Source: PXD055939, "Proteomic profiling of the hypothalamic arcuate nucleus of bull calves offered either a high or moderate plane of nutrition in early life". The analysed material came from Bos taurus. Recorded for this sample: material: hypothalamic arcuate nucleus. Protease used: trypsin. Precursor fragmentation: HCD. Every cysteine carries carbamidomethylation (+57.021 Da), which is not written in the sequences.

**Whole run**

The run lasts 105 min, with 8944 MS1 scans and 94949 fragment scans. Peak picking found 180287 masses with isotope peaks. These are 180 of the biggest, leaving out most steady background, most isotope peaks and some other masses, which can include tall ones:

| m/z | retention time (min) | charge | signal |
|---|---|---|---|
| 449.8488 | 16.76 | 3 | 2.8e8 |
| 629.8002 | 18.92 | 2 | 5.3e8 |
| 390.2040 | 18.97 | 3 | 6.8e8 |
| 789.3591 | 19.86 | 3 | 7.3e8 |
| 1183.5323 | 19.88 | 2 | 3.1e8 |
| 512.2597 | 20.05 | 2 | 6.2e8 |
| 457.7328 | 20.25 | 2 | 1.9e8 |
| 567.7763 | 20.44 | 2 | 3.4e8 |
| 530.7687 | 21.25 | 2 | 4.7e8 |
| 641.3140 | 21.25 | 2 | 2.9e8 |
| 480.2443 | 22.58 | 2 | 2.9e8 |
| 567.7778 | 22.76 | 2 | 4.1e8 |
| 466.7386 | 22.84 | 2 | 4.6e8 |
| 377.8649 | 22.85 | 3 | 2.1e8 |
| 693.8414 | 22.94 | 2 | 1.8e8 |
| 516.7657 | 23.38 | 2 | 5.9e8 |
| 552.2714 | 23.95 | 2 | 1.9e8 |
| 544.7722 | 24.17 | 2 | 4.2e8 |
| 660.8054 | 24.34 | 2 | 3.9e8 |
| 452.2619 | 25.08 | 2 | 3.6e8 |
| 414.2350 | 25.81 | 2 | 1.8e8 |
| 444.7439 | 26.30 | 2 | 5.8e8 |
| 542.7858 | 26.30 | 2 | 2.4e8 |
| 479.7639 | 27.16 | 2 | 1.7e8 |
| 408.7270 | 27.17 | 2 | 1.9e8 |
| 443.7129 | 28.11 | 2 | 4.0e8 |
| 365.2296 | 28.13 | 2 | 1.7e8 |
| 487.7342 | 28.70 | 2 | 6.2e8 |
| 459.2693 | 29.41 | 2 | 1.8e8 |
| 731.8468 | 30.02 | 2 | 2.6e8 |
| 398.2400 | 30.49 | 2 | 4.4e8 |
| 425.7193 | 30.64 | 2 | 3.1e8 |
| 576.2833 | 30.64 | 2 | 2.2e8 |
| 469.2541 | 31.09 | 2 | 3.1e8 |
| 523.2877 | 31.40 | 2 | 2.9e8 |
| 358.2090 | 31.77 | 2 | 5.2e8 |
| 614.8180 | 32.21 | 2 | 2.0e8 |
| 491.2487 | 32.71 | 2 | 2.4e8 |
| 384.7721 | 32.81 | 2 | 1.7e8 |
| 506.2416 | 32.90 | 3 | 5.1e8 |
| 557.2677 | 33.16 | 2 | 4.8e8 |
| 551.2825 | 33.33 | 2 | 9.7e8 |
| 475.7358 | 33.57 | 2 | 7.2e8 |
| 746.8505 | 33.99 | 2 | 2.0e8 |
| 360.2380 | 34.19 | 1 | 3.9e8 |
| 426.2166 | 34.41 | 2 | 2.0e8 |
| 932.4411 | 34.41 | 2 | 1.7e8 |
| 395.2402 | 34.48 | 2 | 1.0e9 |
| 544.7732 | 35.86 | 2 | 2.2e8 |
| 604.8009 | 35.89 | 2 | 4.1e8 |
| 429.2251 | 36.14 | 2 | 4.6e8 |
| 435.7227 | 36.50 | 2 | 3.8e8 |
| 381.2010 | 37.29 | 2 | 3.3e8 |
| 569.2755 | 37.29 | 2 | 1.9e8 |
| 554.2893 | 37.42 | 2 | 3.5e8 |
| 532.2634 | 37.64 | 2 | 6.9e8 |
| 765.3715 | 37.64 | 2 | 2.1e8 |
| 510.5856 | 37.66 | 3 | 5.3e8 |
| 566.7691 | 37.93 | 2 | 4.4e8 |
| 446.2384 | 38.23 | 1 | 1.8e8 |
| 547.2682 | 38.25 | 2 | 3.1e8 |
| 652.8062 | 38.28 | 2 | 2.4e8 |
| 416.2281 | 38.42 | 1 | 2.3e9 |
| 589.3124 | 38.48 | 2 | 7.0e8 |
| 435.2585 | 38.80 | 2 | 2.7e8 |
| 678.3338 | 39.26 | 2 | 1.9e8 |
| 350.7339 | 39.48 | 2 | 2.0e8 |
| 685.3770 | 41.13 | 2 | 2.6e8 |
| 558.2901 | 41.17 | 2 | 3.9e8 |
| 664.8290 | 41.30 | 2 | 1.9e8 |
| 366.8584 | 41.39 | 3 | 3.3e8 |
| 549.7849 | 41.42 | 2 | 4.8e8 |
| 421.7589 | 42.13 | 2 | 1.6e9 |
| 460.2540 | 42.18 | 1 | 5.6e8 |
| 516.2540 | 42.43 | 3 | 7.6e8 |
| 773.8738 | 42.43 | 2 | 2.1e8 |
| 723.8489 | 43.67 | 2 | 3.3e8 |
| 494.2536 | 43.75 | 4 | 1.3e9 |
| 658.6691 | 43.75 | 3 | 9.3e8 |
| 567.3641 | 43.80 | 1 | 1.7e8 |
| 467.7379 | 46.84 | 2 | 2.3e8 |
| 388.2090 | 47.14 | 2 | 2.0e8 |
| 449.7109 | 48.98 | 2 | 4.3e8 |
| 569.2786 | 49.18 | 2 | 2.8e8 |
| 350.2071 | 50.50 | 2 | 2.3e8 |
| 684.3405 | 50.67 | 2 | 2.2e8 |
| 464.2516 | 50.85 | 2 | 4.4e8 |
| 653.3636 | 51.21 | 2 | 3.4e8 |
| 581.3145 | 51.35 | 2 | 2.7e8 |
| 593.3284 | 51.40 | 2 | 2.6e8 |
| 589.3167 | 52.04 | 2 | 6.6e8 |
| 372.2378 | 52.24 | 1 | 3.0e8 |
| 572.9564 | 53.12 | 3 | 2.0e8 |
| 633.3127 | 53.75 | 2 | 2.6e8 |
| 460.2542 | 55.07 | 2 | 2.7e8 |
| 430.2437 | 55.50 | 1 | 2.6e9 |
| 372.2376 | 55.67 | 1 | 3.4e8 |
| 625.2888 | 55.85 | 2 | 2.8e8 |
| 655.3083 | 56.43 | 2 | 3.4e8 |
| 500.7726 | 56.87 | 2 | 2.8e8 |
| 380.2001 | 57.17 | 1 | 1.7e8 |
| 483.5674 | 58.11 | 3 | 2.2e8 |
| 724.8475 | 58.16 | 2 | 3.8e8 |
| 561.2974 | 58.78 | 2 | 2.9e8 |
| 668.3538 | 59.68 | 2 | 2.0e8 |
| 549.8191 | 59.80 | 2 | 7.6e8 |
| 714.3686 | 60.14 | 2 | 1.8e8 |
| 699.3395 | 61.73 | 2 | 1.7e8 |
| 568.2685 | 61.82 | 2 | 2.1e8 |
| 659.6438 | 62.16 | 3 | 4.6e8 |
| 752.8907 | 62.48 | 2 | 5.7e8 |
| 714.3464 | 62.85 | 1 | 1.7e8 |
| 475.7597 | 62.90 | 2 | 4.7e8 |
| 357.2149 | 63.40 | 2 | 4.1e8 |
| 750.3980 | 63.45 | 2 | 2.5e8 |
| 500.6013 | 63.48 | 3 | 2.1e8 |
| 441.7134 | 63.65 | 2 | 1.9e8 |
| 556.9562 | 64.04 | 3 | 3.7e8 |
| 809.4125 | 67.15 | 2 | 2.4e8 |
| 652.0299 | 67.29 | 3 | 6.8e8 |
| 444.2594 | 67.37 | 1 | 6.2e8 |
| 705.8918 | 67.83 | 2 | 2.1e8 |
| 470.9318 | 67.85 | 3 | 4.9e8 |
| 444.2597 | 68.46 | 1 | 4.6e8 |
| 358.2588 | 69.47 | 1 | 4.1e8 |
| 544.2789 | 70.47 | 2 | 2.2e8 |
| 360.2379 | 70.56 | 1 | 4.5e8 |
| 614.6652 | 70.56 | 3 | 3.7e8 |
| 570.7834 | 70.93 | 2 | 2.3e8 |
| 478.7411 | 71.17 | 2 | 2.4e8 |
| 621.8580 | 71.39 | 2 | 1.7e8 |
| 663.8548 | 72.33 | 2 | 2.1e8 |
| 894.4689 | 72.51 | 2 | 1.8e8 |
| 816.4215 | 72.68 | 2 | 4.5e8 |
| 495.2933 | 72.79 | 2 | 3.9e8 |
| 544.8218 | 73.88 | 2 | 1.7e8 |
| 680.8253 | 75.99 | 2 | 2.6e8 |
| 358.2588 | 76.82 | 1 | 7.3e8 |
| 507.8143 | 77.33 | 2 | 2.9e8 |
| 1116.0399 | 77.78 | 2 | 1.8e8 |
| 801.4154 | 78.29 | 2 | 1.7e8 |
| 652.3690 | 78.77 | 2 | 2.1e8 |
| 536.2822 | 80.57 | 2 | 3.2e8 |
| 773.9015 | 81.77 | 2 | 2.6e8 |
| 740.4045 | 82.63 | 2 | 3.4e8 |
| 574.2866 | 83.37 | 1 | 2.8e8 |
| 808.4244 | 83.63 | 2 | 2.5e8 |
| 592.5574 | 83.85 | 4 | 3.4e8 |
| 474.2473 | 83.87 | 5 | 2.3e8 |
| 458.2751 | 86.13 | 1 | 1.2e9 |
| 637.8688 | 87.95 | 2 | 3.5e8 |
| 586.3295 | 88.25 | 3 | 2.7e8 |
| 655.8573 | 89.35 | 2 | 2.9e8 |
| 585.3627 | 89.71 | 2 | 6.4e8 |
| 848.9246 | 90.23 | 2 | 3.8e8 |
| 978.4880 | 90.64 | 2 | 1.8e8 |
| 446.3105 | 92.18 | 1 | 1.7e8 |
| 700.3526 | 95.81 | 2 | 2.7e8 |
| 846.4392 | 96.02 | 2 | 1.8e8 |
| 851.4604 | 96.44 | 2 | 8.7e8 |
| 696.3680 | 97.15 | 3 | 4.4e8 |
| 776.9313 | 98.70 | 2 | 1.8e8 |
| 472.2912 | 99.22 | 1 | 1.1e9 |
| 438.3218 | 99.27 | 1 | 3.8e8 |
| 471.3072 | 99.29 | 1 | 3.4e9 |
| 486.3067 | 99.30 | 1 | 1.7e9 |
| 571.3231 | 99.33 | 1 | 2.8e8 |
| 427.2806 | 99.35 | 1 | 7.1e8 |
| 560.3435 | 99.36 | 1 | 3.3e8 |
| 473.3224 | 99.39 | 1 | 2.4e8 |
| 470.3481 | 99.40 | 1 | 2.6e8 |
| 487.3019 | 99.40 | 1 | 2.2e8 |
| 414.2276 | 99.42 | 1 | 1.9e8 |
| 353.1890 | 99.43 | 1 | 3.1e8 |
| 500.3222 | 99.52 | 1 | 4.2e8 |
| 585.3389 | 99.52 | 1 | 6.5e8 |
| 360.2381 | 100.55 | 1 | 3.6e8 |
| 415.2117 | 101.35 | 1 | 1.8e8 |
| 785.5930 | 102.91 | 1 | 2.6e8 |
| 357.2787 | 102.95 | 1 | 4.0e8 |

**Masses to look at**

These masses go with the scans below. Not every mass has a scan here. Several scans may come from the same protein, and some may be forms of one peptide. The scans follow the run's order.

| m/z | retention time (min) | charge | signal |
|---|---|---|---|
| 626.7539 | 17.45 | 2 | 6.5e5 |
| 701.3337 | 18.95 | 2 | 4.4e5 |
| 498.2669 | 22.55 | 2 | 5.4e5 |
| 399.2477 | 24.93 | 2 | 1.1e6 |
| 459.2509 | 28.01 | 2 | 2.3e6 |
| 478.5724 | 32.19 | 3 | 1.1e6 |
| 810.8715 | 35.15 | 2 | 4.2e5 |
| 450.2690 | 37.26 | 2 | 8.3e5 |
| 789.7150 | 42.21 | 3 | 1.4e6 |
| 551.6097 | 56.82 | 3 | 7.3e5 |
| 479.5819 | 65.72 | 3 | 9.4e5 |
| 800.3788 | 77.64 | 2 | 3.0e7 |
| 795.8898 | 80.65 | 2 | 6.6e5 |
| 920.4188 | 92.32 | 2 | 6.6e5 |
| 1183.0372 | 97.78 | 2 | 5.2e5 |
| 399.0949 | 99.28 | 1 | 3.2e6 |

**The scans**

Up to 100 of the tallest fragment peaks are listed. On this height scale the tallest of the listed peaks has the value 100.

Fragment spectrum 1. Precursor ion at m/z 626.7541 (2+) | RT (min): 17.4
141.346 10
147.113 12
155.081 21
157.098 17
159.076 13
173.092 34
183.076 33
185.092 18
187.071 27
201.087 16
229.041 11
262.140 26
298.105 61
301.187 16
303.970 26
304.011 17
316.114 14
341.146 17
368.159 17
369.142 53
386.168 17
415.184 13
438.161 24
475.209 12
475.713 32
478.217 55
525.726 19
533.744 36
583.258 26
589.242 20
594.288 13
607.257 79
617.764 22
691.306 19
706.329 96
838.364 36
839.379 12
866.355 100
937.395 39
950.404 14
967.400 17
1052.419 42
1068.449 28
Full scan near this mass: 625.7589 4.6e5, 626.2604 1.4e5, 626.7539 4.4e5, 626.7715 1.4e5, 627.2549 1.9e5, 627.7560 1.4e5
First choice: EADACVESEDK
How sure: 0.99
Source protein: Olfactomedin like 1 (OLFML1, F1N583)
Matched peaks: 147.11 [y1 +K], 262.14 [y2 +D], 478.22 [y4 +SE], 607.26 [y5 +E], 706.33 [y6 +V], 866.36 [y7 +C], 937.40 [y8 +A], 1052.42 [y9 +D], 201.09 [b2 +EA], 316.11 [b3 +D], 589.24 [y5-H2O], 183.08 [b2-H2O], 298.11 [b3-H2O], 369.14 [b4-H2O], 173.09 [a2], 159.08 [int(AD-CO)], 187.07 [int(AD)]

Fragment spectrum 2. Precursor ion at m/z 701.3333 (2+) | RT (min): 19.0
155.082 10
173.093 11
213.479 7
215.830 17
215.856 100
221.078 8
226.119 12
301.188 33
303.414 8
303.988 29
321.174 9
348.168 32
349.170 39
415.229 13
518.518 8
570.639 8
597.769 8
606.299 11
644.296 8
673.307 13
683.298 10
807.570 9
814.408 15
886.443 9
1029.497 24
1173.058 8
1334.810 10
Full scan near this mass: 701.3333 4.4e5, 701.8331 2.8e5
First choice: ATAEGSAGNVENPGK
How sure: 0.90
Source protein: Rab11 family-interacting protein 1 (RAB11FIP1, E1BKQ2)
Matched peaks: 301.19 [y3 +PGK], 415.23 [y4 +N], 814.41 [y8], 1029.50 [y11 +GSA], 173.09 [b2 +AT], 155.08 [b2-H2O], 226.12 [b3-H2O]

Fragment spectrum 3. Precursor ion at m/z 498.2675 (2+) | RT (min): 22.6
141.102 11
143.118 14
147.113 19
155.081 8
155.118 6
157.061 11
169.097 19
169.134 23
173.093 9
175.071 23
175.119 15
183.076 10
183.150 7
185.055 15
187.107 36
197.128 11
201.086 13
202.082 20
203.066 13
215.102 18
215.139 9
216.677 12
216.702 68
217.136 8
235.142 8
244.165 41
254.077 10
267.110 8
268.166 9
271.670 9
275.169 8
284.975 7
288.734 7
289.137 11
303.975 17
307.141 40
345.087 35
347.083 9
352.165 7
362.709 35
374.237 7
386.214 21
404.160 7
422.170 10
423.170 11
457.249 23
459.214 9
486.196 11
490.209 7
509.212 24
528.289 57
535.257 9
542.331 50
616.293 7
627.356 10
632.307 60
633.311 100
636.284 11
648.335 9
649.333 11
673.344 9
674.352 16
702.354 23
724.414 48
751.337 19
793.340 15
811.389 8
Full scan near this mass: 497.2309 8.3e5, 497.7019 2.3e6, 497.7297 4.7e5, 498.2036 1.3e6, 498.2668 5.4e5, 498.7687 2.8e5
First choice: EAAPVAAGPGR
How sure: 0.99
Source protein: Rab11 family-interacting protein 1 (RAB11FIP1, E1BKQ2)
Matched peaks: 175.12 [y1 +R], 386.21 [y4 +GPG], 457.25 [y5 +A], 528.29 [y6 +A], 627.36 [y7 +V], 724.41 [y8 +P], 362.71 [y8++], 201.09 [b2 +EA], 183.08 [b2-H2O], 649.33 [b8-H2O], 173.09 [a2]

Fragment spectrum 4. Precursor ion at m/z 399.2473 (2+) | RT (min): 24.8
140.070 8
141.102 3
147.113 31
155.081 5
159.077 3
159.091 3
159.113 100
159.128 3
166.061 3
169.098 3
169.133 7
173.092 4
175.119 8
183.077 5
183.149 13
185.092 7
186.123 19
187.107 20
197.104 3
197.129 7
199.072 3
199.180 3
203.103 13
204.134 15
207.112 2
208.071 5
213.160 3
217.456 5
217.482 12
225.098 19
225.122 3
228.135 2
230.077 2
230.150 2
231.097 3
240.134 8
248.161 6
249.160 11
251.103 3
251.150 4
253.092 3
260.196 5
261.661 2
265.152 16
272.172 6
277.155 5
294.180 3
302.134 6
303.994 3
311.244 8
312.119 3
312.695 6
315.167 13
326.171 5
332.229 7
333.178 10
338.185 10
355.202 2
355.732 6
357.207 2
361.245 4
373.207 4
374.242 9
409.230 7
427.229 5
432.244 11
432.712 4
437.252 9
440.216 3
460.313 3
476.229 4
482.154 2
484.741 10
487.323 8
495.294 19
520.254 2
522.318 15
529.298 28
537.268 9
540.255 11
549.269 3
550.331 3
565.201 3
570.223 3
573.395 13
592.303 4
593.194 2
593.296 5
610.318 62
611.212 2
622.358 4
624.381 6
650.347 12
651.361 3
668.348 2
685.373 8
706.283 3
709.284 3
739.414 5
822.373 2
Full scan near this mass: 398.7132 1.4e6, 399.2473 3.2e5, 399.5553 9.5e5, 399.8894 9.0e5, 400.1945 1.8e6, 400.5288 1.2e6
First choice: SHLVLTK
How sure: 0.90
Source protein: Olfactomedin like 1 (OLFML1, F1N583)
Matched peaks: 147.11 [y1 +K], 248.16 [y2 +T], 361.25 [y3 +L], 460.31 [y4 +V], 573.40 [y5 +L], 355.73 [y6++ +H], 225.10 [b2 +SH], 338.19 [b3 +L], 437.25 [b4 +V], 550.33 [b5 +L], 230.15 [y2-H2O], 197.10 [a2]

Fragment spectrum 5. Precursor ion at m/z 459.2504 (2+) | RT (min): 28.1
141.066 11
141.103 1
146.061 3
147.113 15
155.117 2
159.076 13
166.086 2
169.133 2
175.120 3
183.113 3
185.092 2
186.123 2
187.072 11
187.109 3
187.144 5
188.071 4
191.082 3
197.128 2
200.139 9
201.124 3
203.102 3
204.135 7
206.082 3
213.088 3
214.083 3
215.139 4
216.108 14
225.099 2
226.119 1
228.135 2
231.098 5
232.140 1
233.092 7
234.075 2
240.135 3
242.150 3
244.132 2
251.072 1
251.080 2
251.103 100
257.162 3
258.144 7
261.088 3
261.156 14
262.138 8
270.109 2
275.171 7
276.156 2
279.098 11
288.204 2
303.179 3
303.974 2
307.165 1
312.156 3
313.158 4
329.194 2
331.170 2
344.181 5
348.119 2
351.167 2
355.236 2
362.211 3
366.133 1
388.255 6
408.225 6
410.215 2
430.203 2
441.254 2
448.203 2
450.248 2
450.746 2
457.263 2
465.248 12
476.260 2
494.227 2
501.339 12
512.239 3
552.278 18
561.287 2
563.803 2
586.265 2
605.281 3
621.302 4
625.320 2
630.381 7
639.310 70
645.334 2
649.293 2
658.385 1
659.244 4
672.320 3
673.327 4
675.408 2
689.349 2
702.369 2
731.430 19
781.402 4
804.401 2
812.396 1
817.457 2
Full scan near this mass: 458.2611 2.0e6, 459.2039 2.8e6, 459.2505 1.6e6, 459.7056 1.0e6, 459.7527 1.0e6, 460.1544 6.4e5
First choice: GETELIQK
How sure: 0.99
Source protein: Leucine-rich PPR motif-containing protein, mitochondrial (LRPPRC, A0AAA9SR44)
Matched peaks: 147.11 [y1 +K], 275.17 [y2 +Q], 388.26 [y3 +I], 501.34 [y4 +L], 630.38 [y5 +E], 731.43 [y6 +T], 187.07 [b2 +GE], 257.16 [y2-H2O], 258.14 [y2-NH3], 270.11 [b3-H2O], 512.24 [b5-H2O], 625.32 [b6-H2O], 159.08 [a2], 450.25 [prec-H2O++], 450.75 [prec-H2O++ iso1]
Probable second peptide in the scan: DYSSGFGGK (2+, m/z 459.20): 204.14 [y2], 261.16 [y3], 279.10 [b2], 408.23 [y4], 465.25 [y5], 552.28 [y6], 639.31 [y7]

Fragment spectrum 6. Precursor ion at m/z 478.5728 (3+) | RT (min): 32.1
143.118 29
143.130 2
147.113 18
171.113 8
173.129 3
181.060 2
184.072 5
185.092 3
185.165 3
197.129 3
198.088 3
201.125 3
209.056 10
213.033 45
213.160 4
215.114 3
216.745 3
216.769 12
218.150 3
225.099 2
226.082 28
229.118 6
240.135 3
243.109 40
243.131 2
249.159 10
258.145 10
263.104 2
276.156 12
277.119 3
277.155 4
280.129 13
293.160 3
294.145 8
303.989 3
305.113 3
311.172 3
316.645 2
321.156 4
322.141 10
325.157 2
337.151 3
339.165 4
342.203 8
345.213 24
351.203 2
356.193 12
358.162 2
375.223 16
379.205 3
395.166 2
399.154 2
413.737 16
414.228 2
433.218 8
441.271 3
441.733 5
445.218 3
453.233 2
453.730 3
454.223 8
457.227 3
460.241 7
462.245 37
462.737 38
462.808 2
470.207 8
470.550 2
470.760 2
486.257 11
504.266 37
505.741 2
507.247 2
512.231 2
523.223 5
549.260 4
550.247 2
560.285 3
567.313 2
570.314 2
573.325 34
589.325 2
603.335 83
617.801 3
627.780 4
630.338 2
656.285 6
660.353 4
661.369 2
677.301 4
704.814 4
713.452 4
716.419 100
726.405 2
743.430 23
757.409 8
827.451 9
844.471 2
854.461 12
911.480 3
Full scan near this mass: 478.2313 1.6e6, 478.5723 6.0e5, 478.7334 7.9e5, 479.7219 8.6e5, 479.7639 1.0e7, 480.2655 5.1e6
First choice: AGEHQPGPADDLVK
How sure: 0.90
Source protein: Rab11 family-interacting protein 1 (RAB11FIP1, E1BKQ2)
Matched peaks: 147.11 [y1 +K], 589.33 [y5], 660.35 [y6 +A], 757.41 [y7 +P], 379.21 [y7++], 911.48 [y9 +PG], 395.17 [b4], 198.09 [b4++], 523.22 [b5 +Q], 677.30 [b7 +PG]

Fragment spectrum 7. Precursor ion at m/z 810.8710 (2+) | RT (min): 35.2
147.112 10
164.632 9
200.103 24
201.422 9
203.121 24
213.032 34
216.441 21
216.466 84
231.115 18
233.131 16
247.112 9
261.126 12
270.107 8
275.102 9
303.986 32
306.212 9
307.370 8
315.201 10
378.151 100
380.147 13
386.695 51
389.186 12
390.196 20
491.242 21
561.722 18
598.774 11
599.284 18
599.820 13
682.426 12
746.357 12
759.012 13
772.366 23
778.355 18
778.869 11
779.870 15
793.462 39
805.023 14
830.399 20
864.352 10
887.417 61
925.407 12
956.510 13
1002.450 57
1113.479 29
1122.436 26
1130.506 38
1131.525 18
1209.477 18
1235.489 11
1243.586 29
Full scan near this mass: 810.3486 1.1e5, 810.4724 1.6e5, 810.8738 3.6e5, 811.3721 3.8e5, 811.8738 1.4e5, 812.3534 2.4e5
First choice: MVM[+15.9949]IQDGPQNTGADK
How sure: 0.80
Competing matches: M[+15.9949]VMIQDGPQNTGADK, probability 0.20
Source protein: Far upstream element-binding protein 1 (FUBP1, A0AAA9SLZ7)
Matched peaks for the leading candidate: 147.11 [y1 +K], 390.20 [y4 +GAD], 830.40 [y8], 887.42 [y9 +G], 1002.45 [y10 +D], 1243.59 [y12 +IQ], 231.12 [b2 +MV], 378.15 [b3 +M[+15.9949]], 491.24 [b4 +I], 1130.51 [b10], 1113.48 [b10-NH3], 203.12 [a2], 778.87 [prec-CH4SO++], 270.11 [int(DGP)], 389.19 [int(M[+15.9949]IQ)]

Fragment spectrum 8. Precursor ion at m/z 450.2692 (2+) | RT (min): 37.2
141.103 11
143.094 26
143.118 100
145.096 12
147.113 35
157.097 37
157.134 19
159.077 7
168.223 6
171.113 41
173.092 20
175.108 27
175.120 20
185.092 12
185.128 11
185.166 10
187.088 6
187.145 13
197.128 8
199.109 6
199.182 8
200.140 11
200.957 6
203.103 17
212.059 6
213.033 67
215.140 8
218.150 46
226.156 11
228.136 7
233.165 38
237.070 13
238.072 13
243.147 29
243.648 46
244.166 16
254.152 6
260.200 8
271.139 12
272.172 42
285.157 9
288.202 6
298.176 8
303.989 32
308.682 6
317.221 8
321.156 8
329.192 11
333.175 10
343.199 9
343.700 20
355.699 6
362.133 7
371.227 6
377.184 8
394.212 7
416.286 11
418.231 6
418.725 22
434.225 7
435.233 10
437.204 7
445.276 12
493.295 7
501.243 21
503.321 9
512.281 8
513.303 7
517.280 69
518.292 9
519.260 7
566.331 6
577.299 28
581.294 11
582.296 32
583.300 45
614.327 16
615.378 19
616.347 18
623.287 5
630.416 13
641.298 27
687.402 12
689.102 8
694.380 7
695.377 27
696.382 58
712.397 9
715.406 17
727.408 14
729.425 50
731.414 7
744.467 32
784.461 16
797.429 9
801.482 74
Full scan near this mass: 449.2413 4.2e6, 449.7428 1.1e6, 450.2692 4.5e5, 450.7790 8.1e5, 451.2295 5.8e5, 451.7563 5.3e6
First choice: AVNGINLAK
How sure: 0.98
Source protein: Glutamate receptor interacting protein 1 (GRIP1, A0AAA9S0S1)
Matched peaks: 147.11 [y1 +K], 218.15 [y2 +A], 445.28 [y4 +NL], 615.38 [y6 +GI], 729.43 [y7 +N], 171.11 [b2 +AV], 285.16 [b3 +N], 200.14 [y2-H2O], 712.40 [y7-NH3], 143.12 [a2]
Probable second peptide in the scan: TTIFTDAK (2+, m/z 448.74): 203.10 [b2], 333.18 [y3], 434.23 [y4], 581.29 [y5], 694.38 [y6]

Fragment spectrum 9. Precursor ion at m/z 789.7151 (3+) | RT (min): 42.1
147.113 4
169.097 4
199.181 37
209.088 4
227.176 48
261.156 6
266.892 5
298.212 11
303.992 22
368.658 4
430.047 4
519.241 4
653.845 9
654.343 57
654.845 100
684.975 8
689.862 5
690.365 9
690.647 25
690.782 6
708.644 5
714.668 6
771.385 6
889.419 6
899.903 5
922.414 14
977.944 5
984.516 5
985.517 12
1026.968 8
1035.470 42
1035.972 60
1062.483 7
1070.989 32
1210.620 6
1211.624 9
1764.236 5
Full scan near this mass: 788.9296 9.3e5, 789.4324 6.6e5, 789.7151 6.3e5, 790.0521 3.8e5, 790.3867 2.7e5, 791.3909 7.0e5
First choice: LLAPETETHQQETQELEENK
How sure: 0.90
Source protein: TOR1AIP2 protein (TOR1AIP2, A5PKH0)
Matched peaks: 147.11 [y1 +K], 261.16 [y2 +N], 519.24 [y4 +EE], 889.42 [y7 +QEL], 922.41 [y15++], 1035.47 [y17++ +PE], 690.65 [y17+++], 1070.99 [y18++ +A], 227.18 [b2 +LL], 298.21 [b3 +A], 977.94 [y16-H2O++], 1026.97 [y17-NH3++], 1062.48 [y18-NH3++], 199.18 [a2], 1035.97 [y17++ iso1]

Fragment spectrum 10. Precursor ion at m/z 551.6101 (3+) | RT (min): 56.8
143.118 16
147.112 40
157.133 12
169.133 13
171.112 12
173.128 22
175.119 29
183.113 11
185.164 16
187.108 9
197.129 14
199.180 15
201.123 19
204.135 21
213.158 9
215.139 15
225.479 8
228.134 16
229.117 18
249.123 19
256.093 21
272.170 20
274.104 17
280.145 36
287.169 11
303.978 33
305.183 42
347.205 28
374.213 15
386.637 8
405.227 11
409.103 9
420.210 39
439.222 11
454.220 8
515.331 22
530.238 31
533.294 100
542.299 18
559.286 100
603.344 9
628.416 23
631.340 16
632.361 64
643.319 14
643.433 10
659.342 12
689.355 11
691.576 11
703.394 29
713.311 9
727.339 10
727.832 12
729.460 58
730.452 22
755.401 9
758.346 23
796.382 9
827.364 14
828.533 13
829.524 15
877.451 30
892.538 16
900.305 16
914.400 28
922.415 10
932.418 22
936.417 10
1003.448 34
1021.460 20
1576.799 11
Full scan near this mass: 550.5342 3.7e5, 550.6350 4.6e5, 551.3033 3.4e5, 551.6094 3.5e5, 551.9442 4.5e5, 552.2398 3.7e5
First choice: EFDRLDSSAVLDTGK
How sure: 0.99
Source protein: Leucine-rich PPR motif-containing protein, mitochondrial (LRPPRC, A0AAA9SR44)
Matched peaks: 147.11 [y1 +K], 204.14 [y2 +G], 305.18 [y3 +T], 420.21 [y4 +D], 533.29 [y5 +L], 632.36 [y6 +V], 703.39 [y7 +A], 877.45 [y9 +SS], 631.34 [y12++ +RLD], 1021.46 [b9], 187.11 [y2-NH3], 287.17 [y3-H2O], 530.24 [b4-H2O], 643.32 [b5-H2O], 758.35 [b6-H2O], 932.42 [b8-H2O], 1003.45 [b9-H2O], 249.12 [a2], 256.09 [int(DTG-H2O)], 274.10 [int(DTG)]

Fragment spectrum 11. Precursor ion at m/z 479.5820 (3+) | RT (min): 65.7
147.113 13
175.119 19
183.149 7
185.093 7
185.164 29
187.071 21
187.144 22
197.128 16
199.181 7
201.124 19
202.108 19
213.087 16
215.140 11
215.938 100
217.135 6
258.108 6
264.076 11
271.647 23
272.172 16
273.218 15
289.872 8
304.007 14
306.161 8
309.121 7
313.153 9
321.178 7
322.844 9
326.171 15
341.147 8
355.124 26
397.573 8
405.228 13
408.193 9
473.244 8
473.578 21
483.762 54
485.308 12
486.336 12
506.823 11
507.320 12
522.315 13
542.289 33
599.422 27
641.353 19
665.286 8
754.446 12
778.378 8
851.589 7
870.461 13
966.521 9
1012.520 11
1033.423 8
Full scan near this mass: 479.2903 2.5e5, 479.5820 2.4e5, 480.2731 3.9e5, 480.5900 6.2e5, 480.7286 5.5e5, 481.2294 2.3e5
First choice: QGEGVPDLVHVMR
How sure: 0.99
Source protein: Protein phosphatase 1A (PPM1A, O62829)
Matched peaks: 175.12 [y1 +R], 306.16 [y2 +M], 405.23 [y3 +V], 542.29 [y4 +H], 271.65 [y4++], 641.35 [y5 +V], 321.18 [y5++], 754.45 [y6 +L], 966.52 [y8 +PD], 483.76 [y8++], 355.12 [b4-NH3], 665.29 [b7-H2O], 778.38 [b8-H2O], 473.58 [prec-H2O+++], 326.17 [int(PDL)]

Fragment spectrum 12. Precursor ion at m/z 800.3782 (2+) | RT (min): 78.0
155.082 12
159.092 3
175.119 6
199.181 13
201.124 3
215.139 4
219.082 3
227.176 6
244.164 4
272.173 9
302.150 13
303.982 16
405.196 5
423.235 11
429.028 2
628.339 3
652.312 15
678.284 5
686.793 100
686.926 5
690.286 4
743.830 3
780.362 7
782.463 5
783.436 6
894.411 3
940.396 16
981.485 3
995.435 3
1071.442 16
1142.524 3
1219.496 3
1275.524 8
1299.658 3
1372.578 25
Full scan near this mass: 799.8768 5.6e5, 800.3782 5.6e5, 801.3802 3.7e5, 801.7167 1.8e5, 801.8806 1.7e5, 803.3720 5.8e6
First choice: unidentified
Several fragments fit a peptide of similar m/z: IIPGFMCQGGDFTR (2+, m/z 799.87): 175.12 [y1], 227.18 [b2], 423.24 [y3], 780.36 [y7], 940.40 [y8], 1275.52 [y11], 1372.58 [y12]

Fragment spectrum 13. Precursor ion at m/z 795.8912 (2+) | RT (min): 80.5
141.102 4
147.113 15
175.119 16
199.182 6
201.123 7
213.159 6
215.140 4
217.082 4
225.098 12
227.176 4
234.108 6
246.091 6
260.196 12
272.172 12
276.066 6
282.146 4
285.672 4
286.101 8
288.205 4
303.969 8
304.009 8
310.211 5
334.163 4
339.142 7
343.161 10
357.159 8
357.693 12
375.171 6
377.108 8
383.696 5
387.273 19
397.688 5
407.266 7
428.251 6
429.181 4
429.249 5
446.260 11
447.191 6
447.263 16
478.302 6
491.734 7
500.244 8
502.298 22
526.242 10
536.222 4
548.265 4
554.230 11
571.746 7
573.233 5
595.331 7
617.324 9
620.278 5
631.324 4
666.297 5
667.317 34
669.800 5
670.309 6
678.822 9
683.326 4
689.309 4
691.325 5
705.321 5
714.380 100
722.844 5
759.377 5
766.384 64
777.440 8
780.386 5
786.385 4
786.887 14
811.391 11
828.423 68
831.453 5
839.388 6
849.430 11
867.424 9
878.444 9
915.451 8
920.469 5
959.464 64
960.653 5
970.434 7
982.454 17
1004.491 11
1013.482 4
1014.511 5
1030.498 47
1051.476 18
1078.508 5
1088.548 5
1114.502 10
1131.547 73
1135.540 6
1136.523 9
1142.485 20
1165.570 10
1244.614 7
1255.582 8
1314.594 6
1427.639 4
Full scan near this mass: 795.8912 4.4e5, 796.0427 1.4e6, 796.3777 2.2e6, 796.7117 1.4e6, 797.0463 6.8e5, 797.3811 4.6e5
First choice: none found
Several fragments fit a peptide of similar m/z: SHNSQLVTDCITAMNPDDVLR (3+, m/z 796.04): 175.12 [y1], 225.10 [b2], 288.21 [y2], 339.14 [b3], 387.27 [y3], 502.30 [y4], 554.23 [b5], 617.32 [y5], 667.32 [b6], 714.38 [y6], 766.38 [b7], 828.42 [y7], 959.46 [y8], 982.45 [b9], 1030.50 [y9], 1131.55 [y10], 1142.49 [b10], 1255.58 [b11]

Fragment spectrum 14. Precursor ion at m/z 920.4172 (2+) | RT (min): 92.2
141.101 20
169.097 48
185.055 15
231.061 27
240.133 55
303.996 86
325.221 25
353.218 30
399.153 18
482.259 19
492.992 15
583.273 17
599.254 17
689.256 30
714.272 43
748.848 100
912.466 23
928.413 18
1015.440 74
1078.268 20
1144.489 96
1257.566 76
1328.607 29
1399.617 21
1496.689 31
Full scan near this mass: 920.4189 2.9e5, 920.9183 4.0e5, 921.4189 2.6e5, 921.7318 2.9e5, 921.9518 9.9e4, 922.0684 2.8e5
First choice: DDLPAALESTIDCYEK
How sure: 0.99
Source protein: Leucine-rich PPR motif-containing protein, mitochondrial (LRPPRC, A0AAA9SR44)
Matched peaks: 599.25 [y4], 714.27 [y5 +D], 928.41 [y7 +TI], 1015.44 [y8 +S], 1144.49 [y9 +E], 1257.57 [y10 +L], 1328.61 [y11 +A], 1399.62 [y12 +A], 1496.69 [y13 +P], 748.85 [y13++], 231.06 [b2 +DD], 583.27 [b6], 141.10 [int(PA-CO)], 169.10 [int(PA)], 240.13 [int(PAA)], 353.22 [int(LPAA)], 482.26 [int(PAALE)]

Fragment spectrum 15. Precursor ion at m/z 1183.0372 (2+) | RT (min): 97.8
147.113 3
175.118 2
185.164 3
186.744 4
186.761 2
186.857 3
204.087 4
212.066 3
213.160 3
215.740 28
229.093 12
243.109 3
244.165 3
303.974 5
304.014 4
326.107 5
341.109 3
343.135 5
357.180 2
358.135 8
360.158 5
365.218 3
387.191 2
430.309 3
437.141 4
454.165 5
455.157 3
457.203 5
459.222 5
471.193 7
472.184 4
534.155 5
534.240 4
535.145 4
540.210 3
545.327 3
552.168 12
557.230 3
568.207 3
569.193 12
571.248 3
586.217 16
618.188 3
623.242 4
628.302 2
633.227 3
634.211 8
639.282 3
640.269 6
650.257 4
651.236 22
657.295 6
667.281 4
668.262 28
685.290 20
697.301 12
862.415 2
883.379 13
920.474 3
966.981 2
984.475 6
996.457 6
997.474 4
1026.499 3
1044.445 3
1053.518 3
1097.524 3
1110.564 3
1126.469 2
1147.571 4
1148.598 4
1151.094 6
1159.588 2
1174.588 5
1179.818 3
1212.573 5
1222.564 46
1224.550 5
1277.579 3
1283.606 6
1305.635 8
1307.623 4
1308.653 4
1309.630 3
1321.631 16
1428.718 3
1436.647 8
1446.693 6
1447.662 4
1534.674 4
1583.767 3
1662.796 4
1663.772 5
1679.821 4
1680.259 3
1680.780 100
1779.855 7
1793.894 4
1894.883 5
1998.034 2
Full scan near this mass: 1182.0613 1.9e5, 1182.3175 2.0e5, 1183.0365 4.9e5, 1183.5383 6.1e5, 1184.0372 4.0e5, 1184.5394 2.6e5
First choice: NNNQDVPFDVPELWYEEEK
How sure: 0.99
Source protein: Leucine-rich PPR motif-containing protein, mitochondrial (LRPPRC, A0AAA9SR44)
Matched peaks: 147.11 [y1 +K], 534.24 [y4 +EEE], 697.30 [y5 +Y], 883.38 [y6 +W], 996.46 [y7 +L], 1222.56 [y9 +PE], 1321.63 [y10 +V], 1436.65 [y11 +D], 1680.78 [y13 +PF], 1779.86 [y14 +V], 1894.88 [y15 +D], 229.09 [b2 +NN], 343.14 [b3 +N], 471.19 [b4 +Q], 586.22 [b5 +D], 685.29 [b6 +V], 1044.45 [b9 +PFD], 387.19 [y3-H2O], 1662.80 [y13-H2O], 1663.77 [y13-NH3], 212.07 [b2-NH3], 326.11 [b3-NH3], 454.17 [b4-NH3], 568.21 [b5-H2O], 569.19 [b5-NH3], 667.28 [b6-H2O], 668.26 [b6-NH3], 1126.47 [b10-NH3], 657.30 [a6], 243.11 [int(NQ)], 358.14 [int(NQD)], 457.20 [int(NQDV)], 459.22 [int(DVPF)]

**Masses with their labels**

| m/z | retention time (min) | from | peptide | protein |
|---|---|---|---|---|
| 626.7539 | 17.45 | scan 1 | EADACVESEDK | OLFML1 |
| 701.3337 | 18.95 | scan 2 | ATAEGSAGNVENPGK | RAB11FIP1 |
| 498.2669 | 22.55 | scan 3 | EAAPVAAGPGR | RAB11FIP1 |
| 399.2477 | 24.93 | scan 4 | SHLVLTK | OLFML1 |
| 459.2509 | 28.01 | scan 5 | GETELIQK | LRPPRC |
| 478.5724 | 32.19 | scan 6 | AGEHQPGPADDLVK | RAB11FIP1 |
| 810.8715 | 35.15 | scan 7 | MVM[+15.9949]IQDGPQNTGADK (site uncertain) | FUBP1 |
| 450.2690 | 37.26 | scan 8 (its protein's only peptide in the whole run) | AVNGINLAK | GRIP1 (rests on one peptide) |
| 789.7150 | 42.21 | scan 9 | LLAPETETHQQETQELEENK | TOR1AIP2 |
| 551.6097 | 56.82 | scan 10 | EFDRLDSSAVLDTGK | LRPPRC |
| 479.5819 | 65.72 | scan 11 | QGEGVPDLVHVMR | PPM1A |
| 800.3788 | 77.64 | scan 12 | unknown | - |
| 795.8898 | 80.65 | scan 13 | unknown | - |
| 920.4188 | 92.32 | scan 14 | DDLPAALESTIDCYEK | LRPPRC |
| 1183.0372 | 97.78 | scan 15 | NNNQDVPFDVPELWYEEEK | LRPPRC |
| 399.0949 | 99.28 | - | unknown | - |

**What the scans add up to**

- Scans 1 and 4: 2 peptides of Olfactomedin like 1 (OLFML1, F1N583). These scans cover residues 107-117 and 290-296 of its 402 residues.
- Scans 2, 3 and 6: 3 peptides of Rab11 family-interacting protein 1 (RAB11FIP1, E1BKQ2). These scans cover residues 467-480, 485-495 and 1072-1086 of its 1220 residues.
- Scans 5, 10, 14 and 15: 4 peptides of Leucine-rich PPR motif-containing protein, mitochondrial (LRPPRC, A0AAA9SR44). These scans cover residues 747-761, 847-862, 880-887 and 1013-1031 of its 1404 residues.